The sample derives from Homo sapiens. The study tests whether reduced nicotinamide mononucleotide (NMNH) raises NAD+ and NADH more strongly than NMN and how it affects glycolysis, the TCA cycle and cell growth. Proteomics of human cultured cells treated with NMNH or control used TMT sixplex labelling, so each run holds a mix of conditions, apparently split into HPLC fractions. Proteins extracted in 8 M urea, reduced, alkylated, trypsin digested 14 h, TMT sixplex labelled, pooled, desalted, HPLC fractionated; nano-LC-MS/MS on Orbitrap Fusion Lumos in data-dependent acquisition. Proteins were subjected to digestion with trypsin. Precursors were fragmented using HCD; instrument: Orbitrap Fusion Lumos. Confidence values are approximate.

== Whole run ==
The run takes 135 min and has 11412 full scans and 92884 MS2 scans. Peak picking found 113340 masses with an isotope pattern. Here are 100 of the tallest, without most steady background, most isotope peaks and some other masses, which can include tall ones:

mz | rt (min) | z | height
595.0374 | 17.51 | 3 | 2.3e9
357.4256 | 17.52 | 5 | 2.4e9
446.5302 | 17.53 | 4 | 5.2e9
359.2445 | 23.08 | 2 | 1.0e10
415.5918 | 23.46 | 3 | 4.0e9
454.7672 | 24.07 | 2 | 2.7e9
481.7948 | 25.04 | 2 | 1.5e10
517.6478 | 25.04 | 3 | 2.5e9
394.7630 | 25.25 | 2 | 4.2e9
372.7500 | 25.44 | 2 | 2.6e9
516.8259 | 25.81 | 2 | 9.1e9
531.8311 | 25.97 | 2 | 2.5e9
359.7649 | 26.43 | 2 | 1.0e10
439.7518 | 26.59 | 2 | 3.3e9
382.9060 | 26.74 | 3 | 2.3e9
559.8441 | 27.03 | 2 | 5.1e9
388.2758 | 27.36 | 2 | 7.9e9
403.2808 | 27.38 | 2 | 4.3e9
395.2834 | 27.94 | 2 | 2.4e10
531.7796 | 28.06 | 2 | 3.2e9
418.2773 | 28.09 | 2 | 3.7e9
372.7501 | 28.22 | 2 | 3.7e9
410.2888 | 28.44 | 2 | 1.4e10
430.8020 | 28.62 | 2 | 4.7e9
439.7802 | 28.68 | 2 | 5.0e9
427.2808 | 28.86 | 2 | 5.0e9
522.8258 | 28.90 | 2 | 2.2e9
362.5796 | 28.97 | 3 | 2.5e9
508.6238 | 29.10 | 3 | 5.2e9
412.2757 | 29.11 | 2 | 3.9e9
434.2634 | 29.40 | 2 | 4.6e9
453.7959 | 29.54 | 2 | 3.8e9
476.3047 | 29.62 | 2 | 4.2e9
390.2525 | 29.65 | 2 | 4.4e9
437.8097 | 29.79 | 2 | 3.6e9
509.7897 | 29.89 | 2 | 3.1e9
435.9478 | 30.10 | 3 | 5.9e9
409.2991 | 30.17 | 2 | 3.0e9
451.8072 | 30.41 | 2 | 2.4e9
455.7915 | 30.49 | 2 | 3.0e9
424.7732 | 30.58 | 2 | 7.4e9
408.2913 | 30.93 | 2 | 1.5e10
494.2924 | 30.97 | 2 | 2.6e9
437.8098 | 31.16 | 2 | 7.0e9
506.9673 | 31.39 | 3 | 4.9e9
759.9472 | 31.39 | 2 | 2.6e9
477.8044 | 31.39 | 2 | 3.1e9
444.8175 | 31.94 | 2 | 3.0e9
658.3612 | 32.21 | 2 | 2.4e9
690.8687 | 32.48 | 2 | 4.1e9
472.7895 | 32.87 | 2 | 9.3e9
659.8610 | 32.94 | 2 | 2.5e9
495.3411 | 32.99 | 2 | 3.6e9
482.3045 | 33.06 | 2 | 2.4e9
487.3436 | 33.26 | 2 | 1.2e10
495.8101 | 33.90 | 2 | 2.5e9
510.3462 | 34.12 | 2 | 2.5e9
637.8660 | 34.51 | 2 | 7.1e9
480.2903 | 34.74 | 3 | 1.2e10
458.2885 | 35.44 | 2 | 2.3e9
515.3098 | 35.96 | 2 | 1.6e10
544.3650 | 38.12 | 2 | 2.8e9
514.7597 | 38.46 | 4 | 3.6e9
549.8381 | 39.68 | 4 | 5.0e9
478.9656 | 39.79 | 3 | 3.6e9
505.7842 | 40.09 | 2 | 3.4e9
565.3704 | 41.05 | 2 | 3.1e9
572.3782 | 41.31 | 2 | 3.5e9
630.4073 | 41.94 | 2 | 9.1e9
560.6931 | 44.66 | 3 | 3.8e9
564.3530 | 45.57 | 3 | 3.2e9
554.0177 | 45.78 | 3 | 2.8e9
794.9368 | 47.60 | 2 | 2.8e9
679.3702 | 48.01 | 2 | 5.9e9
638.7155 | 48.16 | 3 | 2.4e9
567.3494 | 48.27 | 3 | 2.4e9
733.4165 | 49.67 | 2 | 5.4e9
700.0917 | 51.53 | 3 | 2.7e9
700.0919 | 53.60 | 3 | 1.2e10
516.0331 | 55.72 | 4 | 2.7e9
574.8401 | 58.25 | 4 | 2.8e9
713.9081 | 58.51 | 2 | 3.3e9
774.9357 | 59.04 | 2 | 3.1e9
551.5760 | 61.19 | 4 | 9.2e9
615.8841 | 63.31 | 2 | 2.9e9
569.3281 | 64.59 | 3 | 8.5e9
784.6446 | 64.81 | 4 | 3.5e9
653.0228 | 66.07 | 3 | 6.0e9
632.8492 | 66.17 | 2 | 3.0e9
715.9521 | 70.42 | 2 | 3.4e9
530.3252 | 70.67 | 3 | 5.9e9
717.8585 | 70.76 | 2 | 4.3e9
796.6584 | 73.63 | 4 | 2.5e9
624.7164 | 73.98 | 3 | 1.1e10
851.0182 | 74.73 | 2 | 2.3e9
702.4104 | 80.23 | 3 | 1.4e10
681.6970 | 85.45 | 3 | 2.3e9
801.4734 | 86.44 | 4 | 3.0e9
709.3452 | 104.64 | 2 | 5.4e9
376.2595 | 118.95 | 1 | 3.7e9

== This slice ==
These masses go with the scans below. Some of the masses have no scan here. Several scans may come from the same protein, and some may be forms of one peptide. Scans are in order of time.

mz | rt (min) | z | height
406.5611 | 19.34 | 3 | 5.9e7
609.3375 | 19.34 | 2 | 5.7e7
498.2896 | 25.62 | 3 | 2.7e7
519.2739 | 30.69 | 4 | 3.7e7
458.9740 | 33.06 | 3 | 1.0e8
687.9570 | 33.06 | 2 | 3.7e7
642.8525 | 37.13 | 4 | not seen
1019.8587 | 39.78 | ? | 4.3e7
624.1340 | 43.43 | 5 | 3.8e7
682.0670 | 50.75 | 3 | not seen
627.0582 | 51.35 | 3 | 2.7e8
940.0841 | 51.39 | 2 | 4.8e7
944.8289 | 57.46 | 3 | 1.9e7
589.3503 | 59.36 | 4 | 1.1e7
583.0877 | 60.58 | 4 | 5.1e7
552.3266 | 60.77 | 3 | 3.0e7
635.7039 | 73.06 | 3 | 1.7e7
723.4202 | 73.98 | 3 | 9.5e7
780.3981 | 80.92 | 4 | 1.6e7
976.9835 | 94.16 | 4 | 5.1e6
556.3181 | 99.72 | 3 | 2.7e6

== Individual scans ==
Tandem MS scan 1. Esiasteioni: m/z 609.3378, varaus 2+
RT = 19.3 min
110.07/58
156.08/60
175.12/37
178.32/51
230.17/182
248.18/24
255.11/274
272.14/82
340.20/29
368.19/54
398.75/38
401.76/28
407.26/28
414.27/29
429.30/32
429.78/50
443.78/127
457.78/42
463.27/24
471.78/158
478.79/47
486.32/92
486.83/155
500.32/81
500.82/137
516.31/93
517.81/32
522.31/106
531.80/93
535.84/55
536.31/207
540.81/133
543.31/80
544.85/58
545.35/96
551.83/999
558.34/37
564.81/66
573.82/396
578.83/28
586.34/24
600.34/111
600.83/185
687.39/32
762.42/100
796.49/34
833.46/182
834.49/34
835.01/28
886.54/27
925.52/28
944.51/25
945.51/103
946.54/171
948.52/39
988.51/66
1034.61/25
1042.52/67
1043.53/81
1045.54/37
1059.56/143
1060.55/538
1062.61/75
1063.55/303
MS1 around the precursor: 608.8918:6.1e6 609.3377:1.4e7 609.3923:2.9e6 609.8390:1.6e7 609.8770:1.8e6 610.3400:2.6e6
Suggested sequence: DRIAK[TMT6plex]EEGA
Confidence: confident, 99%
From: Large ribosomal subunit protein uL3 (RPL3, P39023)
Fragment annotation:
- y(8) 2+, 551.83
- b(2)-NH3, 255.11
- precursor-NH3 2+, 600.83
- y(6), 833.46
- cleaved tag, 230.17
- y(7), 946.54
- b(6) 2+, 471.78
- precursor-H2O 2+, 600.34
- y(5), 762.42
- b(2), 272.14
- y(8)-NH3 2+, 543.31
- b(8) 2+, 564.81
- b(3)-NH3, 368.19
- b(5)-NH3 2+, 398.75
- int. AK[TMT6plex]E, 558.34
- b(5)-NH3, 796.49
- int. AK[TMT6plex], 429.30
- int. AK[TMT6plex]EE, 687.39
- b(5) 2+, 407.26
- b(6)-NH3, 925.52
- b(6)-NH3 2+, 463.27

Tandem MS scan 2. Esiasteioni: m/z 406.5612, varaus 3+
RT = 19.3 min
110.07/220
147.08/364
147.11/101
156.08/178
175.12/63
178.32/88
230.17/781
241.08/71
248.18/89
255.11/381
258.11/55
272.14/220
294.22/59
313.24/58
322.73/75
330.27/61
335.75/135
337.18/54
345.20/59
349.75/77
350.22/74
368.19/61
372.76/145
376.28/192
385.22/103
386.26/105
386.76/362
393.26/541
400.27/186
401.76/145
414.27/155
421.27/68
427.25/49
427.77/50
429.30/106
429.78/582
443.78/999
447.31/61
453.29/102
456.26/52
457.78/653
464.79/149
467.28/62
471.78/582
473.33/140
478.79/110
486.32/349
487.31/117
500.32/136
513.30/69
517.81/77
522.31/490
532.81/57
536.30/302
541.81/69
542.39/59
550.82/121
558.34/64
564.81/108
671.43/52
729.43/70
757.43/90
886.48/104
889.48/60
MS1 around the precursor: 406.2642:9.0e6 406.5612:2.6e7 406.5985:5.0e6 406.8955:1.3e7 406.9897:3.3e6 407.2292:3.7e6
The same neutral mass as scan 1, in a different charge state and at about the same time. Recurring here: scan 1's b(2), b(6) 2+ and b(8) 2+.
Suggested sequence: DRIAK[TMT6plex]EEGA
Confidence: confident, 99%
From: Large ribosomal subunit protein uL3 (RPL3, P39023)
Fragment annotation:
- cleaved tag, 230.17
- b(6) 2+, 471.78
- b(2)-NH3, 255.11
- y(2), 147.08
- b(7) 2+, 536.30
- b(2), 272.14
- b(8) 2+, 564.81
- b(3), 385.22
- b(3)-NH3, 368.19
- y(3)-H2O, 258.11
- b(4), 456.26

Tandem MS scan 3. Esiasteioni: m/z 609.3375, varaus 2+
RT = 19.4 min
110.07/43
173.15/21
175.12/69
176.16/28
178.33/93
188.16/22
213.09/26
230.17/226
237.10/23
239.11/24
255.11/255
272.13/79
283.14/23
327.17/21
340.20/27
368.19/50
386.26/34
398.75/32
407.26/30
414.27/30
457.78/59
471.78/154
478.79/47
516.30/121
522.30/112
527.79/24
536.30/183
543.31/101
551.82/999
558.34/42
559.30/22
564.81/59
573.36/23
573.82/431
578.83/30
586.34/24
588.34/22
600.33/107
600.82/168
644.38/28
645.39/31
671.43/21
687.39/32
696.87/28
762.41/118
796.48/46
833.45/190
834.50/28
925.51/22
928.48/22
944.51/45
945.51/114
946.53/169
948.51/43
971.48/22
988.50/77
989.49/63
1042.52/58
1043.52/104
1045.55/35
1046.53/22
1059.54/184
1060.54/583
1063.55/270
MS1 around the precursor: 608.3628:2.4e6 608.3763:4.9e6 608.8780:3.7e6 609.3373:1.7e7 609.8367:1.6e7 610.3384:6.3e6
Same precursor as scan 1 and at about the same time. Shared peaks include that scan's b(2), b(5) 2+, b(6) 2+, b(8) 2+, y(5), y(6), y(7) and y(8) 2+.
Suggested sequence: DRIAK[TMT6plex]EEGA
Confidence: confident, 99%
From: Large ribosomal subunit protein uL3 (RPL3, P39023)
Fragment annotation:
- y(8) 2+, 551.82
- b(2)-NH3, 255.11
- cleaved tag, 230.17
- y(6), 833.45
- b(7) 2+, 536.30
- y(7), 946.53
- precursor-NH3 2+, 600.82
- b(6) 2+, 471.78
- y(5), 762.41
- precursor-H2O 2+, 600.33
- y(8)-NH3 2+, 543.31
- b(2), 272.13
- b(8) 2+, 564.81
- b(3)-NH3, 368.19
- b(5)-NH3, 796.48
- int. AK[TMT6plex]E, 558.34
- int. AK[TMT6plex]EE, 687.39
- b(5)-NH3 2+, 398.75
- b(5) 2+, 407.26
- b(7)-NH3 2+, 527.79
- int. IAK[TMT6plex]E, 671.43

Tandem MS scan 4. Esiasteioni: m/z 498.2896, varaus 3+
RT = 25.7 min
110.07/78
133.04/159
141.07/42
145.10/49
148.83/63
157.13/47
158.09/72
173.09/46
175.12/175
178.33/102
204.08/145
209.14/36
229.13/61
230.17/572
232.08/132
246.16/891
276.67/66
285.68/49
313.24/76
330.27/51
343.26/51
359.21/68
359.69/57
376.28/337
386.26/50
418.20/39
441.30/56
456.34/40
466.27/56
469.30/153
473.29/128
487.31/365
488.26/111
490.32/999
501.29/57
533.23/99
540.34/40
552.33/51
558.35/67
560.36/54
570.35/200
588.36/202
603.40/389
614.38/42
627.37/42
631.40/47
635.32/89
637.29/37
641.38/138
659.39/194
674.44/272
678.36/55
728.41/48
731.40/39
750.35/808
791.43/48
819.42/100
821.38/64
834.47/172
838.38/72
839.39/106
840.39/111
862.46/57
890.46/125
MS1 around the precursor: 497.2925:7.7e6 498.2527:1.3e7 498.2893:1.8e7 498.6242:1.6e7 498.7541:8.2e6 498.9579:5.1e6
Suggested sequence: EK[TMT6plex]TAC[Carbamidomethyl]AINK[TMT6plex]
Confidence: confident, 99%
From: Protein FAM98B (FAM98B, Q52LJ0) (or a close relative)
Fragment annotation:
- y(2), 490.32
- cleaved tag, 230.17
- y(3), 603.40
- b(2), 487.31
- y(1), 376.28
- y(4), 674.44
- b(3), 588.36
- b(3)-H2O, 570.35
- b(4), 659.39
- y(5), 834.47
- imm C(cam), 133.04
- b(2)-H2O, 469.30
- int. AC[Carbamidomethyl]-CO, 204.08
- b(4)-H2O, 641.38
- int. AC[Carbamidomethyl], 232.08
- y(2)-NH3, 473.29
- b(6), 890.46
- b(5), 819.42
- a(6), 862.46
- a(3), 560.36
- int. TA-CO, 145.10
- b(3)-H2O 2+, 285.68
- a(5), 791.43
- a(4), 631.40
- int. TA, 173.09

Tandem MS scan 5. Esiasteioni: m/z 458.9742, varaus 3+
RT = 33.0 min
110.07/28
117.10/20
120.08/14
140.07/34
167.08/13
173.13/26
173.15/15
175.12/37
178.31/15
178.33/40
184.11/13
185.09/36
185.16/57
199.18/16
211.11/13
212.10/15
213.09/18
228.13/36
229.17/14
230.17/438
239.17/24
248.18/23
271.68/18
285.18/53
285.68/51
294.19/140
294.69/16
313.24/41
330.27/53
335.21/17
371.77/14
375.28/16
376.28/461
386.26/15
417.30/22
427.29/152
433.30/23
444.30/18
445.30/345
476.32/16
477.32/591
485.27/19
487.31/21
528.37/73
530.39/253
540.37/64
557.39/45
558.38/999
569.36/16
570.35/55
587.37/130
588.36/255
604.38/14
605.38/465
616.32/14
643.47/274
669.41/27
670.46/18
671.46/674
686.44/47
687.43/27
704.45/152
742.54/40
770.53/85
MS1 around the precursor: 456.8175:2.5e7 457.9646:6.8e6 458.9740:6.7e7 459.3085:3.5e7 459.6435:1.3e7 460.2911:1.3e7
Suggested sequence: K[TMT6plex]SLLVQTK[TMT6plex]
Confidence: fairly confident, 90%
From: Large ribosomal subunit protein uL3 (RPL3, P39023)
Fragment annotation:
- b(3), 558.38
- b(4), 671.46
- y(2), 477.32
- y(3), 605.38
- y(1), 376.28
- cleaved tag, 230.17
- b(2), 445.30
- a(4), 643.47
- y(3)-NH3, 588.36
- a(3), 530.39
- b(2)-H2O, 427.29
- y(4), 704.45
- y(3)-H2O 2+, 294.19
- y(3)-H2O, 587.37
- b(5), 770.53
- b(3)-H2O, 540.37
- a(1), 330.27
- y(4)-H2O, 686.44
- a(5), 742.54
- int. VQ, 228.13
- y(2) 2+, 239.17
- a(2), 417.30

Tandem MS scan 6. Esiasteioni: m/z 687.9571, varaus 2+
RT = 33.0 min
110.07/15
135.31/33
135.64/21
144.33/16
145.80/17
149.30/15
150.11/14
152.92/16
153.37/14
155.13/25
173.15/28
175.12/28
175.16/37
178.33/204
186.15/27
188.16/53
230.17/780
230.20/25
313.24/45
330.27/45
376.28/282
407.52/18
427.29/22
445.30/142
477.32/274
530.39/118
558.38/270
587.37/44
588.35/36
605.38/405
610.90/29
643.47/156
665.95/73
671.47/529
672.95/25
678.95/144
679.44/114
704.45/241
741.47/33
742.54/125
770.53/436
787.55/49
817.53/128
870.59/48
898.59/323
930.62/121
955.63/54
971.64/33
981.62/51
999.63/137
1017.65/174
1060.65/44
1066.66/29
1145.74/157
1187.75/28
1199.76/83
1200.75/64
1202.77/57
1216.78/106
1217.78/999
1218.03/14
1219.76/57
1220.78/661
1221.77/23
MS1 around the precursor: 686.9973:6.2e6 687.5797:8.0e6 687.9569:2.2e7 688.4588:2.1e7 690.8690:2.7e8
The same neutral mass as scan 5, at another charge and at about the same time. Shared peaks include scan 5's b(2), b(3), b(4), b(5), y(1), y(2), y(3) and y(4).
Suggested sequence: K[TMT6plex]SLLVQTK[TMT6plex]
Confidence: fairly confident, 90%
Other candidates: [TMT6plex]-KSLLVQTK[TMT6plex], doubtful, 5%
Same sequence; the site is what is uncertain.
From: Large ribosomal subunit protein uL3 (RPL3, P39023)
Fragment annotation under the best match:
- cleaved tag, 230.17
- b(4), 671.47
- b(5), 770.53
- y(3), 605.38
- b(6), 898.59
- y(1), 376.28
- y(2), 477.32
- b(3), 558.38
- y(4), 704.45
- y(7), 1017.65
- a(4), 643.47
- precursor-H2O 2+, 678.95
- b(2), 445.30
- b(7), 999.63
- y(5), 817.53
- a(5), 742.54
- y(6), 930.62
- a(3), 530.39
- precursor-NH3 2+, 679.44
- b(7)-H2O, 981.62
- a(6), 870.59
- a(1), 330.27
- y(3)-H2O, 587.37
- y(3)-NH3, 588.35
- a(7), 971.64
- b(2)-H2O, 427.29

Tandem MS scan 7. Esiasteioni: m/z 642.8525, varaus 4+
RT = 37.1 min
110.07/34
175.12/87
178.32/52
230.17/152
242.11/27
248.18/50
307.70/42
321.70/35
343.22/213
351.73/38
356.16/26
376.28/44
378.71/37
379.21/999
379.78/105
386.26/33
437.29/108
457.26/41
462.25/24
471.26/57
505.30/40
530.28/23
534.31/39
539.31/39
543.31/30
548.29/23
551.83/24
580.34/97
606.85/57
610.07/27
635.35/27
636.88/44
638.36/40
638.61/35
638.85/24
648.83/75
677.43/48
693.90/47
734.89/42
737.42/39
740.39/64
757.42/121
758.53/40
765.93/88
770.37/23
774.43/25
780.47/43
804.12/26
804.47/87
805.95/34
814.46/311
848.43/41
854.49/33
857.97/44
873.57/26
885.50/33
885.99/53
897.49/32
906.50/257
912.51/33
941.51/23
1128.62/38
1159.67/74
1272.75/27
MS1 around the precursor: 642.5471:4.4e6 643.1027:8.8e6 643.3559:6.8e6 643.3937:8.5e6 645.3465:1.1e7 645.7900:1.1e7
Suggested sequence: [TMT6plex]-RQQDPSPGSNLGGGDDLK[TMT6plex]LR
Confidence: confident, 99%
From: Isoform 2 of Core-binding factor subunit beta (CBFB, Q13951-2)
Fragment annotation:
- b(4) 2+, 379.21
- y(14) 2+, 814.46
- y(16) 2+, 906.50
- cleaved tag, 230.17
- b(4), 757.42
- y(5) 2+, 437.29
- y(4) 2+, 379.78
- y(9) 2+, 580.34
- y(13) 2+, 765.93
- y(1), 175.12
- b(10) 2+, 648.83
- y(9), 1159.67
- b(4)-NH3, 740.39
- b(6) 2+, 471.26
- y(11) 2+, 693.90
- y(15) 2+, 857.97
- y(10) 2+, 636.88
- b(15) 2+, 848.43
- y(12) 2+, 737.42
- b(3) 2+, 321.70
- y(14)-NH3 2+, 805.95
- y(16)-H2O 2+, 897.49
- y(14) 3+, 543.31
- int. SPG, 242.11
- y(10), 1272.75
- y(5), 873.57
- int. PGSN, 356.16
- y(8) 2+, 551.83
- b(6)-H2O 2+, 462.25
- b(6), 941.51
- b(8) 2+, 548.29

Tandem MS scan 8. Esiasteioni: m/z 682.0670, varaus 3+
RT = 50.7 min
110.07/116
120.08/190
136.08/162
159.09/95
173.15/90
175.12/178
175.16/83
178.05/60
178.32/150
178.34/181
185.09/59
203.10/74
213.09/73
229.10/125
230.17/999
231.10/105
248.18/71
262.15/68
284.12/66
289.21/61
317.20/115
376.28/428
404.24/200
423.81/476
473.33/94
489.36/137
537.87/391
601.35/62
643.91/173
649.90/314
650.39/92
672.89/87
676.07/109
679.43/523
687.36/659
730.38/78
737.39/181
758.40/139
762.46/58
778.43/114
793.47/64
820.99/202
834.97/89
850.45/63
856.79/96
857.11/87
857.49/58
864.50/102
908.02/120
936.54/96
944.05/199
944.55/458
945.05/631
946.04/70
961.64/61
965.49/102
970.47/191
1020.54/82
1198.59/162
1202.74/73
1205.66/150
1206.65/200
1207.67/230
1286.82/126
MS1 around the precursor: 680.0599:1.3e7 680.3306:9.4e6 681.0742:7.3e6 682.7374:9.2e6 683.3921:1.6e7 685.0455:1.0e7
Suggested sequence: [TMT6plex]-SSPADAPDIDK[TMT6plex]LK[TMT6plex]
Confidence: confident, 99%
From: Tetratricopeptide repeat protein 28 (TTC28, Q96AY4)
Fragment annotation:
- cleaved tag, 230.17
- b(5), 687.36
- y(8) 2+, 679.43
- y(3) 2+, 423.81
- y(1), 376.28
- y(5) 2+, 537.87
- y(11) 2+, 820.99
- b(2), 404.24
- b(8), 970.47
- y(7) 2+, 643.91
- b(10), 1198.59
- b(6), 758.40
- y(2), 489.36
- y(7), 1286.82
- b(1), 317.20
- b(11) 2+, 778.43
- precursor-H2O 3+, 676.07
- y(12) 2+, 864.50
- b(12) 2+, 834.97
- int. PAD, 284.12
- y(4), 961.64
- a(1), 289.21

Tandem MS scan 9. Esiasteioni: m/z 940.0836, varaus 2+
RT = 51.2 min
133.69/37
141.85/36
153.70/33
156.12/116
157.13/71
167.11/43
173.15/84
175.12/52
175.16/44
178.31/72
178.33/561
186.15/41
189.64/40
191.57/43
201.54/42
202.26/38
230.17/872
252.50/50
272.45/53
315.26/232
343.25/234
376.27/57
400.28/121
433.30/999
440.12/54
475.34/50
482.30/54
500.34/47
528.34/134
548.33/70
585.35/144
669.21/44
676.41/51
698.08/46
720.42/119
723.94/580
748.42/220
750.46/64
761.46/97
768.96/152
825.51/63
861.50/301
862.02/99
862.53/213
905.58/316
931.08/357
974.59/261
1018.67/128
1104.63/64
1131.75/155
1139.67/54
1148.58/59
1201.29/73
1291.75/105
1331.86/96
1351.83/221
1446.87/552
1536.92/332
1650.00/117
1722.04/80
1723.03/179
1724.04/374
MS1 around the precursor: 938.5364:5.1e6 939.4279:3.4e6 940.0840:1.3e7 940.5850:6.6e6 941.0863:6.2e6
Suggested sequence: [TMT6plex]-IGQGYLIK[TMT6plex]DGK[TMT6plex]
Confidence: confident, 99%
From: Large ribosomal subunit protein uL3 (RPL3, P39023)
Fragment annotation:
- y(2), 433.30
- cleaved tag, 230.17
- b(9) 2+, 723.94
- b(9), 1446.87
- precursor-H2O 2+, 931.08
- y(10), 1536.92
- y(4), 905.58
- b(6), 861.50
- b(7), 974.59
- b(1), 343.25
- a(1), 315.26
- y(8), 1351.83
- b(5), 748.42
- y(6), 1131.75
- y(10) 2+, 768.96
- b(4), 585.35
- b(3), 528.34
- y(5), 1018.67
- b(2), 400.28
- a(5), 720.42
- b(8), 1331.86
- y(3), 548.33
- y(1), 376.27
- y(8) 2+, 676.41
- a(3), 500.34

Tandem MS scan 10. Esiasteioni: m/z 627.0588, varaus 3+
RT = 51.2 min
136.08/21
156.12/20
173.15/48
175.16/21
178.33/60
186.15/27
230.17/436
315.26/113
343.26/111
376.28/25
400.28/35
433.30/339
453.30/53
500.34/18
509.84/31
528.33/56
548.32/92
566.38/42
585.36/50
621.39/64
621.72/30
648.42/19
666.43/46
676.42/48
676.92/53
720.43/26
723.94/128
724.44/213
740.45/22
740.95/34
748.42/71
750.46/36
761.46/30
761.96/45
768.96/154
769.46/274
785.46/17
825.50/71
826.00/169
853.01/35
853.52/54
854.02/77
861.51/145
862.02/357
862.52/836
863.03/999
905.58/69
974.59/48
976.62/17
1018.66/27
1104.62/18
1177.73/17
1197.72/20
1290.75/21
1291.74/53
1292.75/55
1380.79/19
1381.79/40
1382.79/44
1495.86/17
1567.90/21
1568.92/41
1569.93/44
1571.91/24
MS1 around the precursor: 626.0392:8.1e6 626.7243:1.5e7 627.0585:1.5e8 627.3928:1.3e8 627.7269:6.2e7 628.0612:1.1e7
Same neutral mass as scan 9, at another charge and at about the same time. Recurring here: that scan's b(9) 2+, y(1), y(2), y(3), y(4), y(5), y(8) 2+ and y(10) 2+.
Suggested sequence: [TMT6plex]-IGQGYLIK[TMT6plex]DGK[TMT6plex]
Confidence: confident, 99%
From: Large ribosomal subunit protein uL3 (RPL3, P39023)
Fragment annotation:
- cleaved tag, 230.17
- y(2), 433.30
- y(10) 2+ iso1, 769.46
- b(9) 2+ iso1, 724.44
- y(10) 2+, 768.96
- b(6), 861.51
- b(9) 2+, 723.94
- a(1), 315.26
- b(1), 343.26
- y(3), 548.32
- b(5), 748.42
- y(4), 905.58
- precursor-NH3 3+, 621.39
- b(3), 528.33
- y(4) 2+, 453.30
- y(8) 2+ iso1, 676.92
- b(4), 585.36
- y(8) 2+, 676.42
- b(7), 974.59
- b(8) 2+, 666.43
- y(6) 2+, 566.38
- b(2), 400.28
- y(9) 2+ iso1, 740.95
- y(5) 2+, 509.84
- y(5), 1018.66
- a(5), 720.43
- y(1), 376.28
- y(9) 2+, 740.45
- imm Y, 136.08
- a(3), 500.34

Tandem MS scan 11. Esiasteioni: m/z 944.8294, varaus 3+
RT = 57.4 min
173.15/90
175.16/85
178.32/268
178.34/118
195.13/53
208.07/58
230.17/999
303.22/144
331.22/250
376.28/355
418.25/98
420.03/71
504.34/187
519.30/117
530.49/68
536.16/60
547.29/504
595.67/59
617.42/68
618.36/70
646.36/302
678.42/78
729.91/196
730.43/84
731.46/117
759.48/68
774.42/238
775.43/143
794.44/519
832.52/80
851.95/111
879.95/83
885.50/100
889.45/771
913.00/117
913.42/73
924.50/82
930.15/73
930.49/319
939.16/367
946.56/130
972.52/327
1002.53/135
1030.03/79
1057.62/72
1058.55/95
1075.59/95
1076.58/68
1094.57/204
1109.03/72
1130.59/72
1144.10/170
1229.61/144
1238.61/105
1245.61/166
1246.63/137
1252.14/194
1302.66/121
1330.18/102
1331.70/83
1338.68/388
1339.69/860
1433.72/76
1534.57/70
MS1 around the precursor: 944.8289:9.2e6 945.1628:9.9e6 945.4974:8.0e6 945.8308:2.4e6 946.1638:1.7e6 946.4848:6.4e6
Suggested sequence: [TMT6plex]-TSEVQDLQDEVQRENTNLQK[TMT6plex]
Confidence: confident, 99%
From: Epidermal growth factor receptor substrate 15 (EPS15, P42566)
Fragment annotation:
- cleaved tag, 230.17
- b(6), 889.45
- y(11) 2+, 794.44
- b(3), 547.29
- precursor-NH3 3+, 939.16
- y(1), 376.28
- y(14) 2+, 972.52
- b(4), 646.36
- b(1), 331.22
- b(5), 774.42
- y(10) 2+, 729.91
- y(2), 504.34
- b(9), 1245.61
- a(1), 303.22
- b(7), 1002.53
- y(6), 946.56
- y(4), 731.46
- a(3), 519.30
- y(12) 2+, 851.95
- b(2), 418.25
- y(7), 1075.59
- y(7)-NH3, 1058.55
- y(5), 832.52
- y(15) 2+, 1030.03
- b(8), 1130.59
- y(3), 617.42

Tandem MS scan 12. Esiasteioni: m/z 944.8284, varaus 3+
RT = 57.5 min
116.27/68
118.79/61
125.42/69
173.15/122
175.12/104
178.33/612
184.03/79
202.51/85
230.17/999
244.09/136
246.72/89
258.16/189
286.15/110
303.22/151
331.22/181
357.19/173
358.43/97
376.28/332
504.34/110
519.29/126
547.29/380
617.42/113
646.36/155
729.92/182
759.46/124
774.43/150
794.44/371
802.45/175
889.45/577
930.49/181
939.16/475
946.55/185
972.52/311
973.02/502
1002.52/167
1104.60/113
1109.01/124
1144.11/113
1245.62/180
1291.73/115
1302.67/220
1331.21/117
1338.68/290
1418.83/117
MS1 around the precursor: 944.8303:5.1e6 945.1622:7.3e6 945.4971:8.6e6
The same precursor as scan 11 and at about the same time. Recurring here: scan 11's b(9), y(1), y(2), y(3), y(6), y(10) 2+, y(11) 2+ and y(14) 2+.
Suggested sequence: [TMT6plex]-TSEVQDLQDEVQRENTNLQK[TMT6plex]
Confidence: confident, 99%
From: Epidermal growth factor receptor substrate 15 (EPS15, P42566)
Fragment annotation:
- cleaved tag, 230.17
- b(6), 889.45
- y(14) 2+ iso1, 973.02
- precursor-NH3 3+, 939.16
- b(3), 547.29
- y(11) 2+, 794.44
- y(1), 376.28
- y(14) 2+, 972.52
- y(6), 946.55
- y(10) 2+, 729.92
- b(1), 331.22
- b(9), 1245.62
- b(4), 646.36
- a(1), 303.22
- b(5), 774.43
- int. QD, 244.09
- a(3), 519.29
- y(3), 617.42
- y(2), 504.34
- int. RE, 286.15

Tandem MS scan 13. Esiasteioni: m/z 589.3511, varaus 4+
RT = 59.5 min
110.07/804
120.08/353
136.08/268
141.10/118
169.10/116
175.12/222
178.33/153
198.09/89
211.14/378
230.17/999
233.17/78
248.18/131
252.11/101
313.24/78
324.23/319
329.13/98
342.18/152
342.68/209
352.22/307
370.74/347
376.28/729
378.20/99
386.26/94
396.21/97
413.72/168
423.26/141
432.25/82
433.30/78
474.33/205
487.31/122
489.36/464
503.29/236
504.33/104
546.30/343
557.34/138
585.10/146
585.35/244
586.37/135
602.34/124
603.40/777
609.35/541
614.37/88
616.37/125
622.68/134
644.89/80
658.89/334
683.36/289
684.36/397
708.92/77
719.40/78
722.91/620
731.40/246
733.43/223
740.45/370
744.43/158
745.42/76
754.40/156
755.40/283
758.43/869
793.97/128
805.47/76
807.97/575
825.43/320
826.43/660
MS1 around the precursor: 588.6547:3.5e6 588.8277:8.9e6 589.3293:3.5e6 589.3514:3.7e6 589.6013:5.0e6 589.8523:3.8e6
Suggested sequence: [TMT6plex]-MAAIDEK[TMT6plex]VQAVHNLK[TMT6plex]
Confidence: confident, 99%
From: Tetratricopeptide repeat protein 28 (TTC28, Q96AY4)
Fragment annotation:
- cleaved tag, 230.17
- b(10) 2+, 758.43
- imm H, 110.07
- y(3), 603.40
- y(1), 376.28
- b(9) 2+, 722.91
- b(11) 2+, 807.97
- b(7) 2+, 609.35
- y(2), 489.36
- y(4), 740.45
- y(4) 2+, 370.74
- b(8) 2+, 658.89
- b(5), 731.40
- precursor-NH3 4+ iso1, 585.35
- b(3), 503.29
- precursor-NH3 4+, 585.10
- y(3)-NH3, 586.37
- b(13) 3+, 622.68
- b(4), 616.37
- int. DEK[TMT6plex], 602.34
- int. EK[TMT6plex], 487.31
- int. HN, 252.11
- b(2), 432.25

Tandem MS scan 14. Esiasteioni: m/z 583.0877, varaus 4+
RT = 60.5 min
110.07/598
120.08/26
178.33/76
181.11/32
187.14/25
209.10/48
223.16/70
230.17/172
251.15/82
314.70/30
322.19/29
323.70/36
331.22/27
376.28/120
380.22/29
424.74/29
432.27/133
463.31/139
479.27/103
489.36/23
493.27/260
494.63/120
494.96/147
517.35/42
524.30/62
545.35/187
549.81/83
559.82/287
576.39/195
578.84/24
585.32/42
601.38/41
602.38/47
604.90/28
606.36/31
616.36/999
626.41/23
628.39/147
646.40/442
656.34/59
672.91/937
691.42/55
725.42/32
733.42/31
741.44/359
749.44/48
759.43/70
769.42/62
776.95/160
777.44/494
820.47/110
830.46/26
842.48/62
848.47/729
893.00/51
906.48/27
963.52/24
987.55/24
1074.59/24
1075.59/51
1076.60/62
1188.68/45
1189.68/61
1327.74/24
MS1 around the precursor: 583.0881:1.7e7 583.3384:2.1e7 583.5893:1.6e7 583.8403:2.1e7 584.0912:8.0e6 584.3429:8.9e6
Suggested sequence: [TMT6plex]-TTITMAHLLAAREDLSK[TMT6plex]
Confidence: confident, 99%
From: Protein FAM98B (FAM98B, Q52LJ0)
Fragment annotation:
- y(9) 2+, 616.36
- y(10) 2+, 672.91
- b(6), 848.47
- imm H, 110.07
- b(5), 777.44
- b(4), 646.40
- y(11) 2+, 741.44
- y(8) 2+, 559.82
- b(7) 2+, 493.27
- y(3), 576.39
- b(3), 545.35
- cleaved tag, 230.17
- y(12) 2+, 776.95
- y(11) 3+ iso1, 494.96
- b(4)-H2O, 628.39
- y(2), 463.31
- b(2), 432.27
- y(1), 376.28
- y(11) 3+, 494.63
- y(5), 820.47
- b(8) 2+, 549.81
- int. HL, 251.15
- y(2)-H2O 2+, 223.16
- b(5)-H2O, 759.43
- y(7) 2+, 524.30
- y(13) 2+, 842.48
- y(4), 691.42
- y(14) 2+, 893.00
- int. AH, 209.10
- a(5), 749.44
- a(3), 517.35
- b(14) 3+, 585.32
- int. AH-CO, 181.11
- b(9) 2+, 606.36
- int. AHL, 322.19
- b(1), 331.22
- b(6)-H2O, 830.46

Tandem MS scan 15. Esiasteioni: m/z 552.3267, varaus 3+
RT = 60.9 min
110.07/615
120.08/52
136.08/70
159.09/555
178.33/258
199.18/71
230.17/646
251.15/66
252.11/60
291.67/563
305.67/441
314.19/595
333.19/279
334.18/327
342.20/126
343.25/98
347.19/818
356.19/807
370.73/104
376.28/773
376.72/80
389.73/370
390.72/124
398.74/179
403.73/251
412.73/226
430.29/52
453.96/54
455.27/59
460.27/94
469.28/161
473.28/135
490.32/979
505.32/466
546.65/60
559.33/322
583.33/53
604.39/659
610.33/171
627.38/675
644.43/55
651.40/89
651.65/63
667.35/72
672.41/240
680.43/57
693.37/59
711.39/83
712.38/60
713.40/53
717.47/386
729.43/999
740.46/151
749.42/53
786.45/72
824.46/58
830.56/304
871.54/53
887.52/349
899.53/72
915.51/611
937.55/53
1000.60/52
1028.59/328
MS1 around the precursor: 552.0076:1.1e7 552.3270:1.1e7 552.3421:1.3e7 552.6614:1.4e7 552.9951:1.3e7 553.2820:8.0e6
Suggested sequence: [TMT6plex]-LSELGWLHNK[TMT6plex]
Confidence: confident, 99%
From: Gamma-tubulin complex component 3 (TUBGCP3, Q96CW5)
Fragment annotation:
- b(5), 729.43
- y(2), 490.32
- y(1), 376.28
- y(3), 627.38
- cleaved tag, 230.17
- imm H, 110.07
- b(6), 915.51
- y(3) 2+, 314.19
- imm W, 159.09
- a(6), 887.52
- b(7), 1028.59
- b(3), 559.33
- b(4), 672.41
- y(4), 740.46
- y(4) 2+, 370.73
- b(1), 343.25
- int. LH, 251.15
- precursor-NH3 3+, 546.65
- int. HN, 252.11
- b(8) 2+, 583.33
- a(7), 1000.60
- b(2), 430.29
Probably co-isolated: [TMT6plex]-GWHTILIVEK[TMT6plex], 3+, precursor 552.01. Ions: y(2) 505.32, y(3) 604.39, b(3) 610.33, y(4) 717.47, b(5) 824.46, y(5) 830.56, b(6) 937.55

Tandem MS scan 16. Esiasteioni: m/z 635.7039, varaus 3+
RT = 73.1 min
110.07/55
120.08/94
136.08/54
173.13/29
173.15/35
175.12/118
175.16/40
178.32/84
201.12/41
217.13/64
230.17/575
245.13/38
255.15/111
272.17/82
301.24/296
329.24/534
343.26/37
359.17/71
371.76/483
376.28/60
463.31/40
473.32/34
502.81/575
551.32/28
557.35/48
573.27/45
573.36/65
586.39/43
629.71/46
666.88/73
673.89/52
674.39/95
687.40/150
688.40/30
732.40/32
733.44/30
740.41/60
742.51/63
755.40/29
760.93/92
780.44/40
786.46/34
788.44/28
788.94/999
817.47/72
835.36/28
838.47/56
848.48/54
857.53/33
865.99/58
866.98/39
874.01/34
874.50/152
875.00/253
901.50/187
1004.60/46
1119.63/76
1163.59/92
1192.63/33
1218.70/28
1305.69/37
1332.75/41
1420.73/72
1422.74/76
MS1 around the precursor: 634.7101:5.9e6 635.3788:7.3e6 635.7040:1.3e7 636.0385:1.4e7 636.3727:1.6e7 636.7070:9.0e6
Suggested sequence: [TMT6plex]-VPFNVDFDK[TMT6plex]LPR
Confidence: confident, 99%
From: E3 ubiquitin-protein ligase RNF213 (RNF213, Q63HN8)
Fragment annotation:
- y(11) 2+, 788.94
- cleaved tag, 230.17
- y(6) 2+, 502.81
- b(1), 329.24
- y(4) 2+, 371.76
- a(1), 301.24
- b(6), 901.50
- b(4), 687.40
- y(1), 175.12
- y(2)-NH3, 255.15
- imm F, 120.08
- b(9) 2+, 760.93
- b(8), 1163.59
- y(2), 272.17
- y(7), 1119.63
- y(9) 2+, 666.88
- b(10) 2+, 817.47
- int. PFN, 359.17
- b(3), 573.36
- int. PF-CO, 217.13
- y(4), 742.51
- y(10) 2+, 740.41
- b(11) 2+, 865.99
- y(6), 1004.60
- precursor-H2O 3+, 629.71
- int. PFNVD, 573.27
- y(9), 1332.75
- int. PF, 245.13
- b(5), 786.46
- y(5), 857.53
- int. FDK[TMT6plex]L, 733.44
- y(7)-H2O 2+, 551.32
- y(8), 1218.70

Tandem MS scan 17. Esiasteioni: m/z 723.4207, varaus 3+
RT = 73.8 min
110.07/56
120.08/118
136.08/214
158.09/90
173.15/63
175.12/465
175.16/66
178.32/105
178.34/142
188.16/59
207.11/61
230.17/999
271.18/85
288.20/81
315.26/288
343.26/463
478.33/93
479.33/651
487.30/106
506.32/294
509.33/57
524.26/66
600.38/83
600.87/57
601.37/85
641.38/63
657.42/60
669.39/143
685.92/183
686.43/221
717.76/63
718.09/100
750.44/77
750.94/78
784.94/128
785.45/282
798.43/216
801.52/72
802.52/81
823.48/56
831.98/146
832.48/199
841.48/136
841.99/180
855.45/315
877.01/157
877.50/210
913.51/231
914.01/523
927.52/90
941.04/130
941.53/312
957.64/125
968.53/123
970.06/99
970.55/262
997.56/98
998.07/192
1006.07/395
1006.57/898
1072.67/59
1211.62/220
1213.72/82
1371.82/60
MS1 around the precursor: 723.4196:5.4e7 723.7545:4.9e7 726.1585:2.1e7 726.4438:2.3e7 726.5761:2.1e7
Suggested sequence: [TMT6plex]-LYYEGLQDK[TMT6plex]LAQIR
Confidence: confident, 99%
From: Hepatocyte growth factor-regulated tyrosine kinase substrate (HGS, O14964)
Fragment annotation:
- cleaved tag, 230.17
- y(6) 2+, 479.33
- y(1), 175.12
- b(1), 343.26
- b(5), 855.45
- b(2), 506.32
- a(1), 315.26
- y(13) 2+, 913.51
- y(10) 2+ iso1, 686.43
- b(8), 1211.62
- b(4), 798.43
- imm Y, 136.08
- b(11) 2+ iso1, 877.50
- b(10)-H2O 2+, 832.48
- y(10) 2+, 685.92
- b(10) 2+ iso1, 841.99
- b(11) 2+, 877.01
- y(12) 2+, 831.98
- b(3), 669.39
- b(10) 2+, 841.48
- b(12) 2+, 941.04
- b(9) 2+, 784.94
- y(6), 957.64
- b(6), 968.53
- y(4), 487.30
- a(2), 478.33
- y(1)-NH3, 158.09
- y(2)-NH3, 271.18
- y(5), 600.38
- y(2), 288.20
- y(11) 2+ iso1, 750.94
- y(11) 2+, 750.44
- a(3), 641.38
- y(9) 2+, 657.42
- y(7), 1072.67
- y(8) 2+, 600.87

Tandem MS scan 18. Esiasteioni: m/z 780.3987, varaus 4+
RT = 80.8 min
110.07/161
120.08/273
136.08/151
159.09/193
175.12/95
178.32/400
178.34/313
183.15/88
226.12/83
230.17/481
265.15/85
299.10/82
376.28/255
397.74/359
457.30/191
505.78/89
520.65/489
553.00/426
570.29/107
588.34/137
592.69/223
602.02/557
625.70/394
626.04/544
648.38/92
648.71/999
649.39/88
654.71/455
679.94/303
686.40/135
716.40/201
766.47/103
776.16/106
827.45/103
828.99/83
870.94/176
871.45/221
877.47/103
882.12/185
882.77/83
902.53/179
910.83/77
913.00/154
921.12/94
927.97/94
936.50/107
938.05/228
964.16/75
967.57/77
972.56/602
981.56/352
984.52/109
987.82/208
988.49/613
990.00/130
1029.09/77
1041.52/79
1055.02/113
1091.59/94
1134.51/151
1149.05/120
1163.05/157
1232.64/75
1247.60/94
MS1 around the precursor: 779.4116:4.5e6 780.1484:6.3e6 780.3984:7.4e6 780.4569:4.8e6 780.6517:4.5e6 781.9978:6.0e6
Suggested sequence: [TMT6plex]-GGLMQC[Carbamidomethyl]EELIAYLRDESEFRDK[TMT6plex] as its M+1 isotope
Confidence: fairly confident, 90%
From: Integrin alpha-V (ITGAV, P06756)
Fragment annotation:
- cleaved tag, 230.17
- y(4) 2+, 397.74
- imm F, 120.08
- y(1), 376.28
- y(12)-NH3 2+ iso1, 871.45
- b(5), 716.40
- b(3), 457.30
- y(12)-NH3 2+, 870.94
- b(8), 1134.51
- imm Y, 136.08
- b(4), 588.34
- b(15) 2+, 990.00
- y(7) 2+, 570.29
- b(9), 1247.60
- y(6) 2+, 505.78

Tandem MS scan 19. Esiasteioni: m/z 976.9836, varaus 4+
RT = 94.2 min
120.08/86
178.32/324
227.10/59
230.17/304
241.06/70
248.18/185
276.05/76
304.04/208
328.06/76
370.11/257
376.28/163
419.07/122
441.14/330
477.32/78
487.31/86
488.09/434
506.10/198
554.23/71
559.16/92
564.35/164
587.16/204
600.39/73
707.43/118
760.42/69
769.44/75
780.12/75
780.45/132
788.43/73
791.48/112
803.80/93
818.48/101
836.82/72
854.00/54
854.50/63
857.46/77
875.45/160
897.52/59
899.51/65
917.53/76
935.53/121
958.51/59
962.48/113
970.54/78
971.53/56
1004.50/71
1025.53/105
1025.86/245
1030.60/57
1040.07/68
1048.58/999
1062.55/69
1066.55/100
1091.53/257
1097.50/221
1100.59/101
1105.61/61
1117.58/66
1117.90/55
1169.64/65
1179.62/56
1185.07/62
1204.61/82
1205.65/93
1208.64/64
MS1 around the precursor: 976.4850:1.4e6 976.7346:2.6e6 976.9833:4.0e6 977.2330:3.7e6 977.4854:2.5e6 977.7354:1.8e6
Suggested sequence: no peptide assigned

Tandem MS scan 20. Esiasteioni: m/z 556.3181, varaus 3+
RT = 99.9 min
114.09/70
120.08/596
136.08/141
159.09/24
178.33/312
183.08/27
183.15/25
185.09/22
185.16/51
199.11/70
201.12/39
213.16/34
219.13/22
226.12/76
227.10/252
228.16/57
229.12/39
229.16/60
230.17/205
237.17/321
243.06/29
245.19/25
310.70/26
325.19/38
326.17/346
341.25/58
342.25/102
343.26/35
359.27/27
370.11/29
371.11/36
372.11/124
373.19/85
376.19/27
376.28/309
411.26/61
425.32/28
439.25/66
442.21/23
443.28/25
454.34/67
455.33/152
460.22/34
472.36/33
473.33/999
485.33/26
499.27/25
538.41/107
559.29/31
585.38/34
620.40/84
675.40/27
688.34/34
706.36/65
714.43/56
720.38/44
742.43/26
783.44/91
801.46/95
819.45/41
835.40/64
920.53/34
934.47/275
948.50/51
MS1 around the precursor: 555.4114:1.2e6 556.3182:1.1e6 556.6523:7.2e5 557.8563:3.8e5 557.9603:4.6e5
Suggested sequence: VPQFSFLDIFPK[TMT6plex]
Confidence: confident, 99%
From: E3 ubiquitin-protein ligase RNF213 (RNF213, Q63HN8)
Fragment annotation:
- y(2), 473.33
- imm F, 120.08
- y(2) 2+, 237.17
- y(1), 376.28
- b(8), 934.47
- cleaved tag, 230.17
- int. PQF, 373.19
- y(3), 620.40
- int. PQ, 226.12
- b(6), 706.36
- int. PQFSFL, 720.38
- int. LD, 229.12
- int. LD-CO, 201.12
- b(3), 325.19
- int. PQFS, 460.22
- b(6)-H2O, 688.34
- b(5), 559.29
- int. FLD, 376.19
- y(3) 2+, 310.70

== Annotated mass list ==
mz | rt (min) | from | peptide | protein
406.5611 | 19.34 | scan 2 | DRIAK[TMT6plex]EEGA | RPL3
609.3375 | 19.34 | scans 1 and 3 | DRIAK[TMT6plex]EEGA | RPL3
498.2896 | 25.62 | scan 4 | EK[TMT6plex]TAC[Carbamidomethyl]AINK[TMT6plex] | FAM98B (or a close relative)
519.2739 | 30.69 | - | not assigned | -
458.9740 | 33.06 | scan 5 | K[TMT6plex]SLLVQTK[TMT6plex] | RPL3
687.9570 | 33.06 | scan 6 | K[TMT6plex]SLLVQTK[TMT6plex] (site uncertain) | RPL3
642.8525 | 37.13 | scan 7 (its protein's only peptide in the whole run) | [TMT6plex]-RQQDPSPGSNLGGGDDLK[TMT6plex]LR | CBFB (rests on one peptide)
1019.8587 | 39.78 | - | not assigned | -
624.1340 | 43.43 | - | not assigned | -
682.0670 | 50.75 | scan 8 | [TMT6plex]-SSPADAPDIDK[TMT6plex]LK[TMT6plex] | TTC28
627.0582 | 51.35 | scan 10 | [TMT6plex]-IGQGYLIK[TMT6plex]DGK[TMT6plex] | RPL3
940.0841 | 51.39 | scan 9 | [TMT6plex]-IGQGYLIK[TMT6plex]DGK[TMT6plex] | RPL3
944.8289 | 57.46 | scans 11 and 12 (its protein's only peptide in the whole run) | [TMT6plex]-TSEVQDLQDEVQRENTNLQK[TMT6plex] | EPS15 (rests on one peptide)
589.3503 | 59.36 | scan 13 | [TMT6plex]-MAAIDEK[TMT6plex]VQAVHNLK[TMT6plex] | TTC28
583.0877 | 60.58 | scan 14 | [TMT6plex]-TTITMAHLLAAREDLSK[TMT6plex] | FAM98B
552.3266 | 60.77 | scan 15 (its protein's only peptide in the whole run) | [TMT6plex]-LSELGWLHNK[TMT6plex] | TUBGCP3 (rests on one peptide)
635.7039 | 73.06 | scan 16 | [TMT6plex]-VPFNVDFDK[TMT6plex]LPR | RNF213
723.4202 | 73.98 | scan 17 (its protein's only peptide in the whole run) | [TMT6plex]-LYYEGLQDK[TMT6plex]LAQIR | HGS (rests on one peptide)
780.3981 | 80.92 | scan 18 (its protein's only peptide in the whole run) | [TMT6plex]-GGLMQC[Carbamidomethyl]EELIAYLRDESEFRDK[TMT6plex] as its M+1 isotope | ITGAV (rests on one peptide)
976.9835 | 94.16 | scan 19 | not assigned | -
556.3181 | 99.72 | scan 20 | VPQFSFLDIFPK[TMT6plex] | RNF213

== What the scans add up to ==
- Scans 1, 2, 3, 5, 6, 9 and 10: 3 peptides of Large ribosomal subunit protein uL3 (RPL3, P39023). These scans cover residues 287-297, 349-356 and 395-403 of its 403 residues.
- Scans 4 and 14: 2 peptides of Protein FAM98B (FAM98B, Q52LJ0). These scans cover residues 264-280 and 291-299 of its 433 residues. 1 of the peptides could also come from a close relative.
- Scans 8 and 13: 2 peptides of Tetratricopeptide repeat protein 28 (TTC28, Q96AY4). These scans cover residues 2334-2361 of its 2481 residues.
- Scans 16 and 20: 2 peptides of E3 ubiquitin-protein ligase RNF213 (RNF213, Q63HN8). These scans cover residues 2118-2129 and 2359-2370 of its 5207 residues.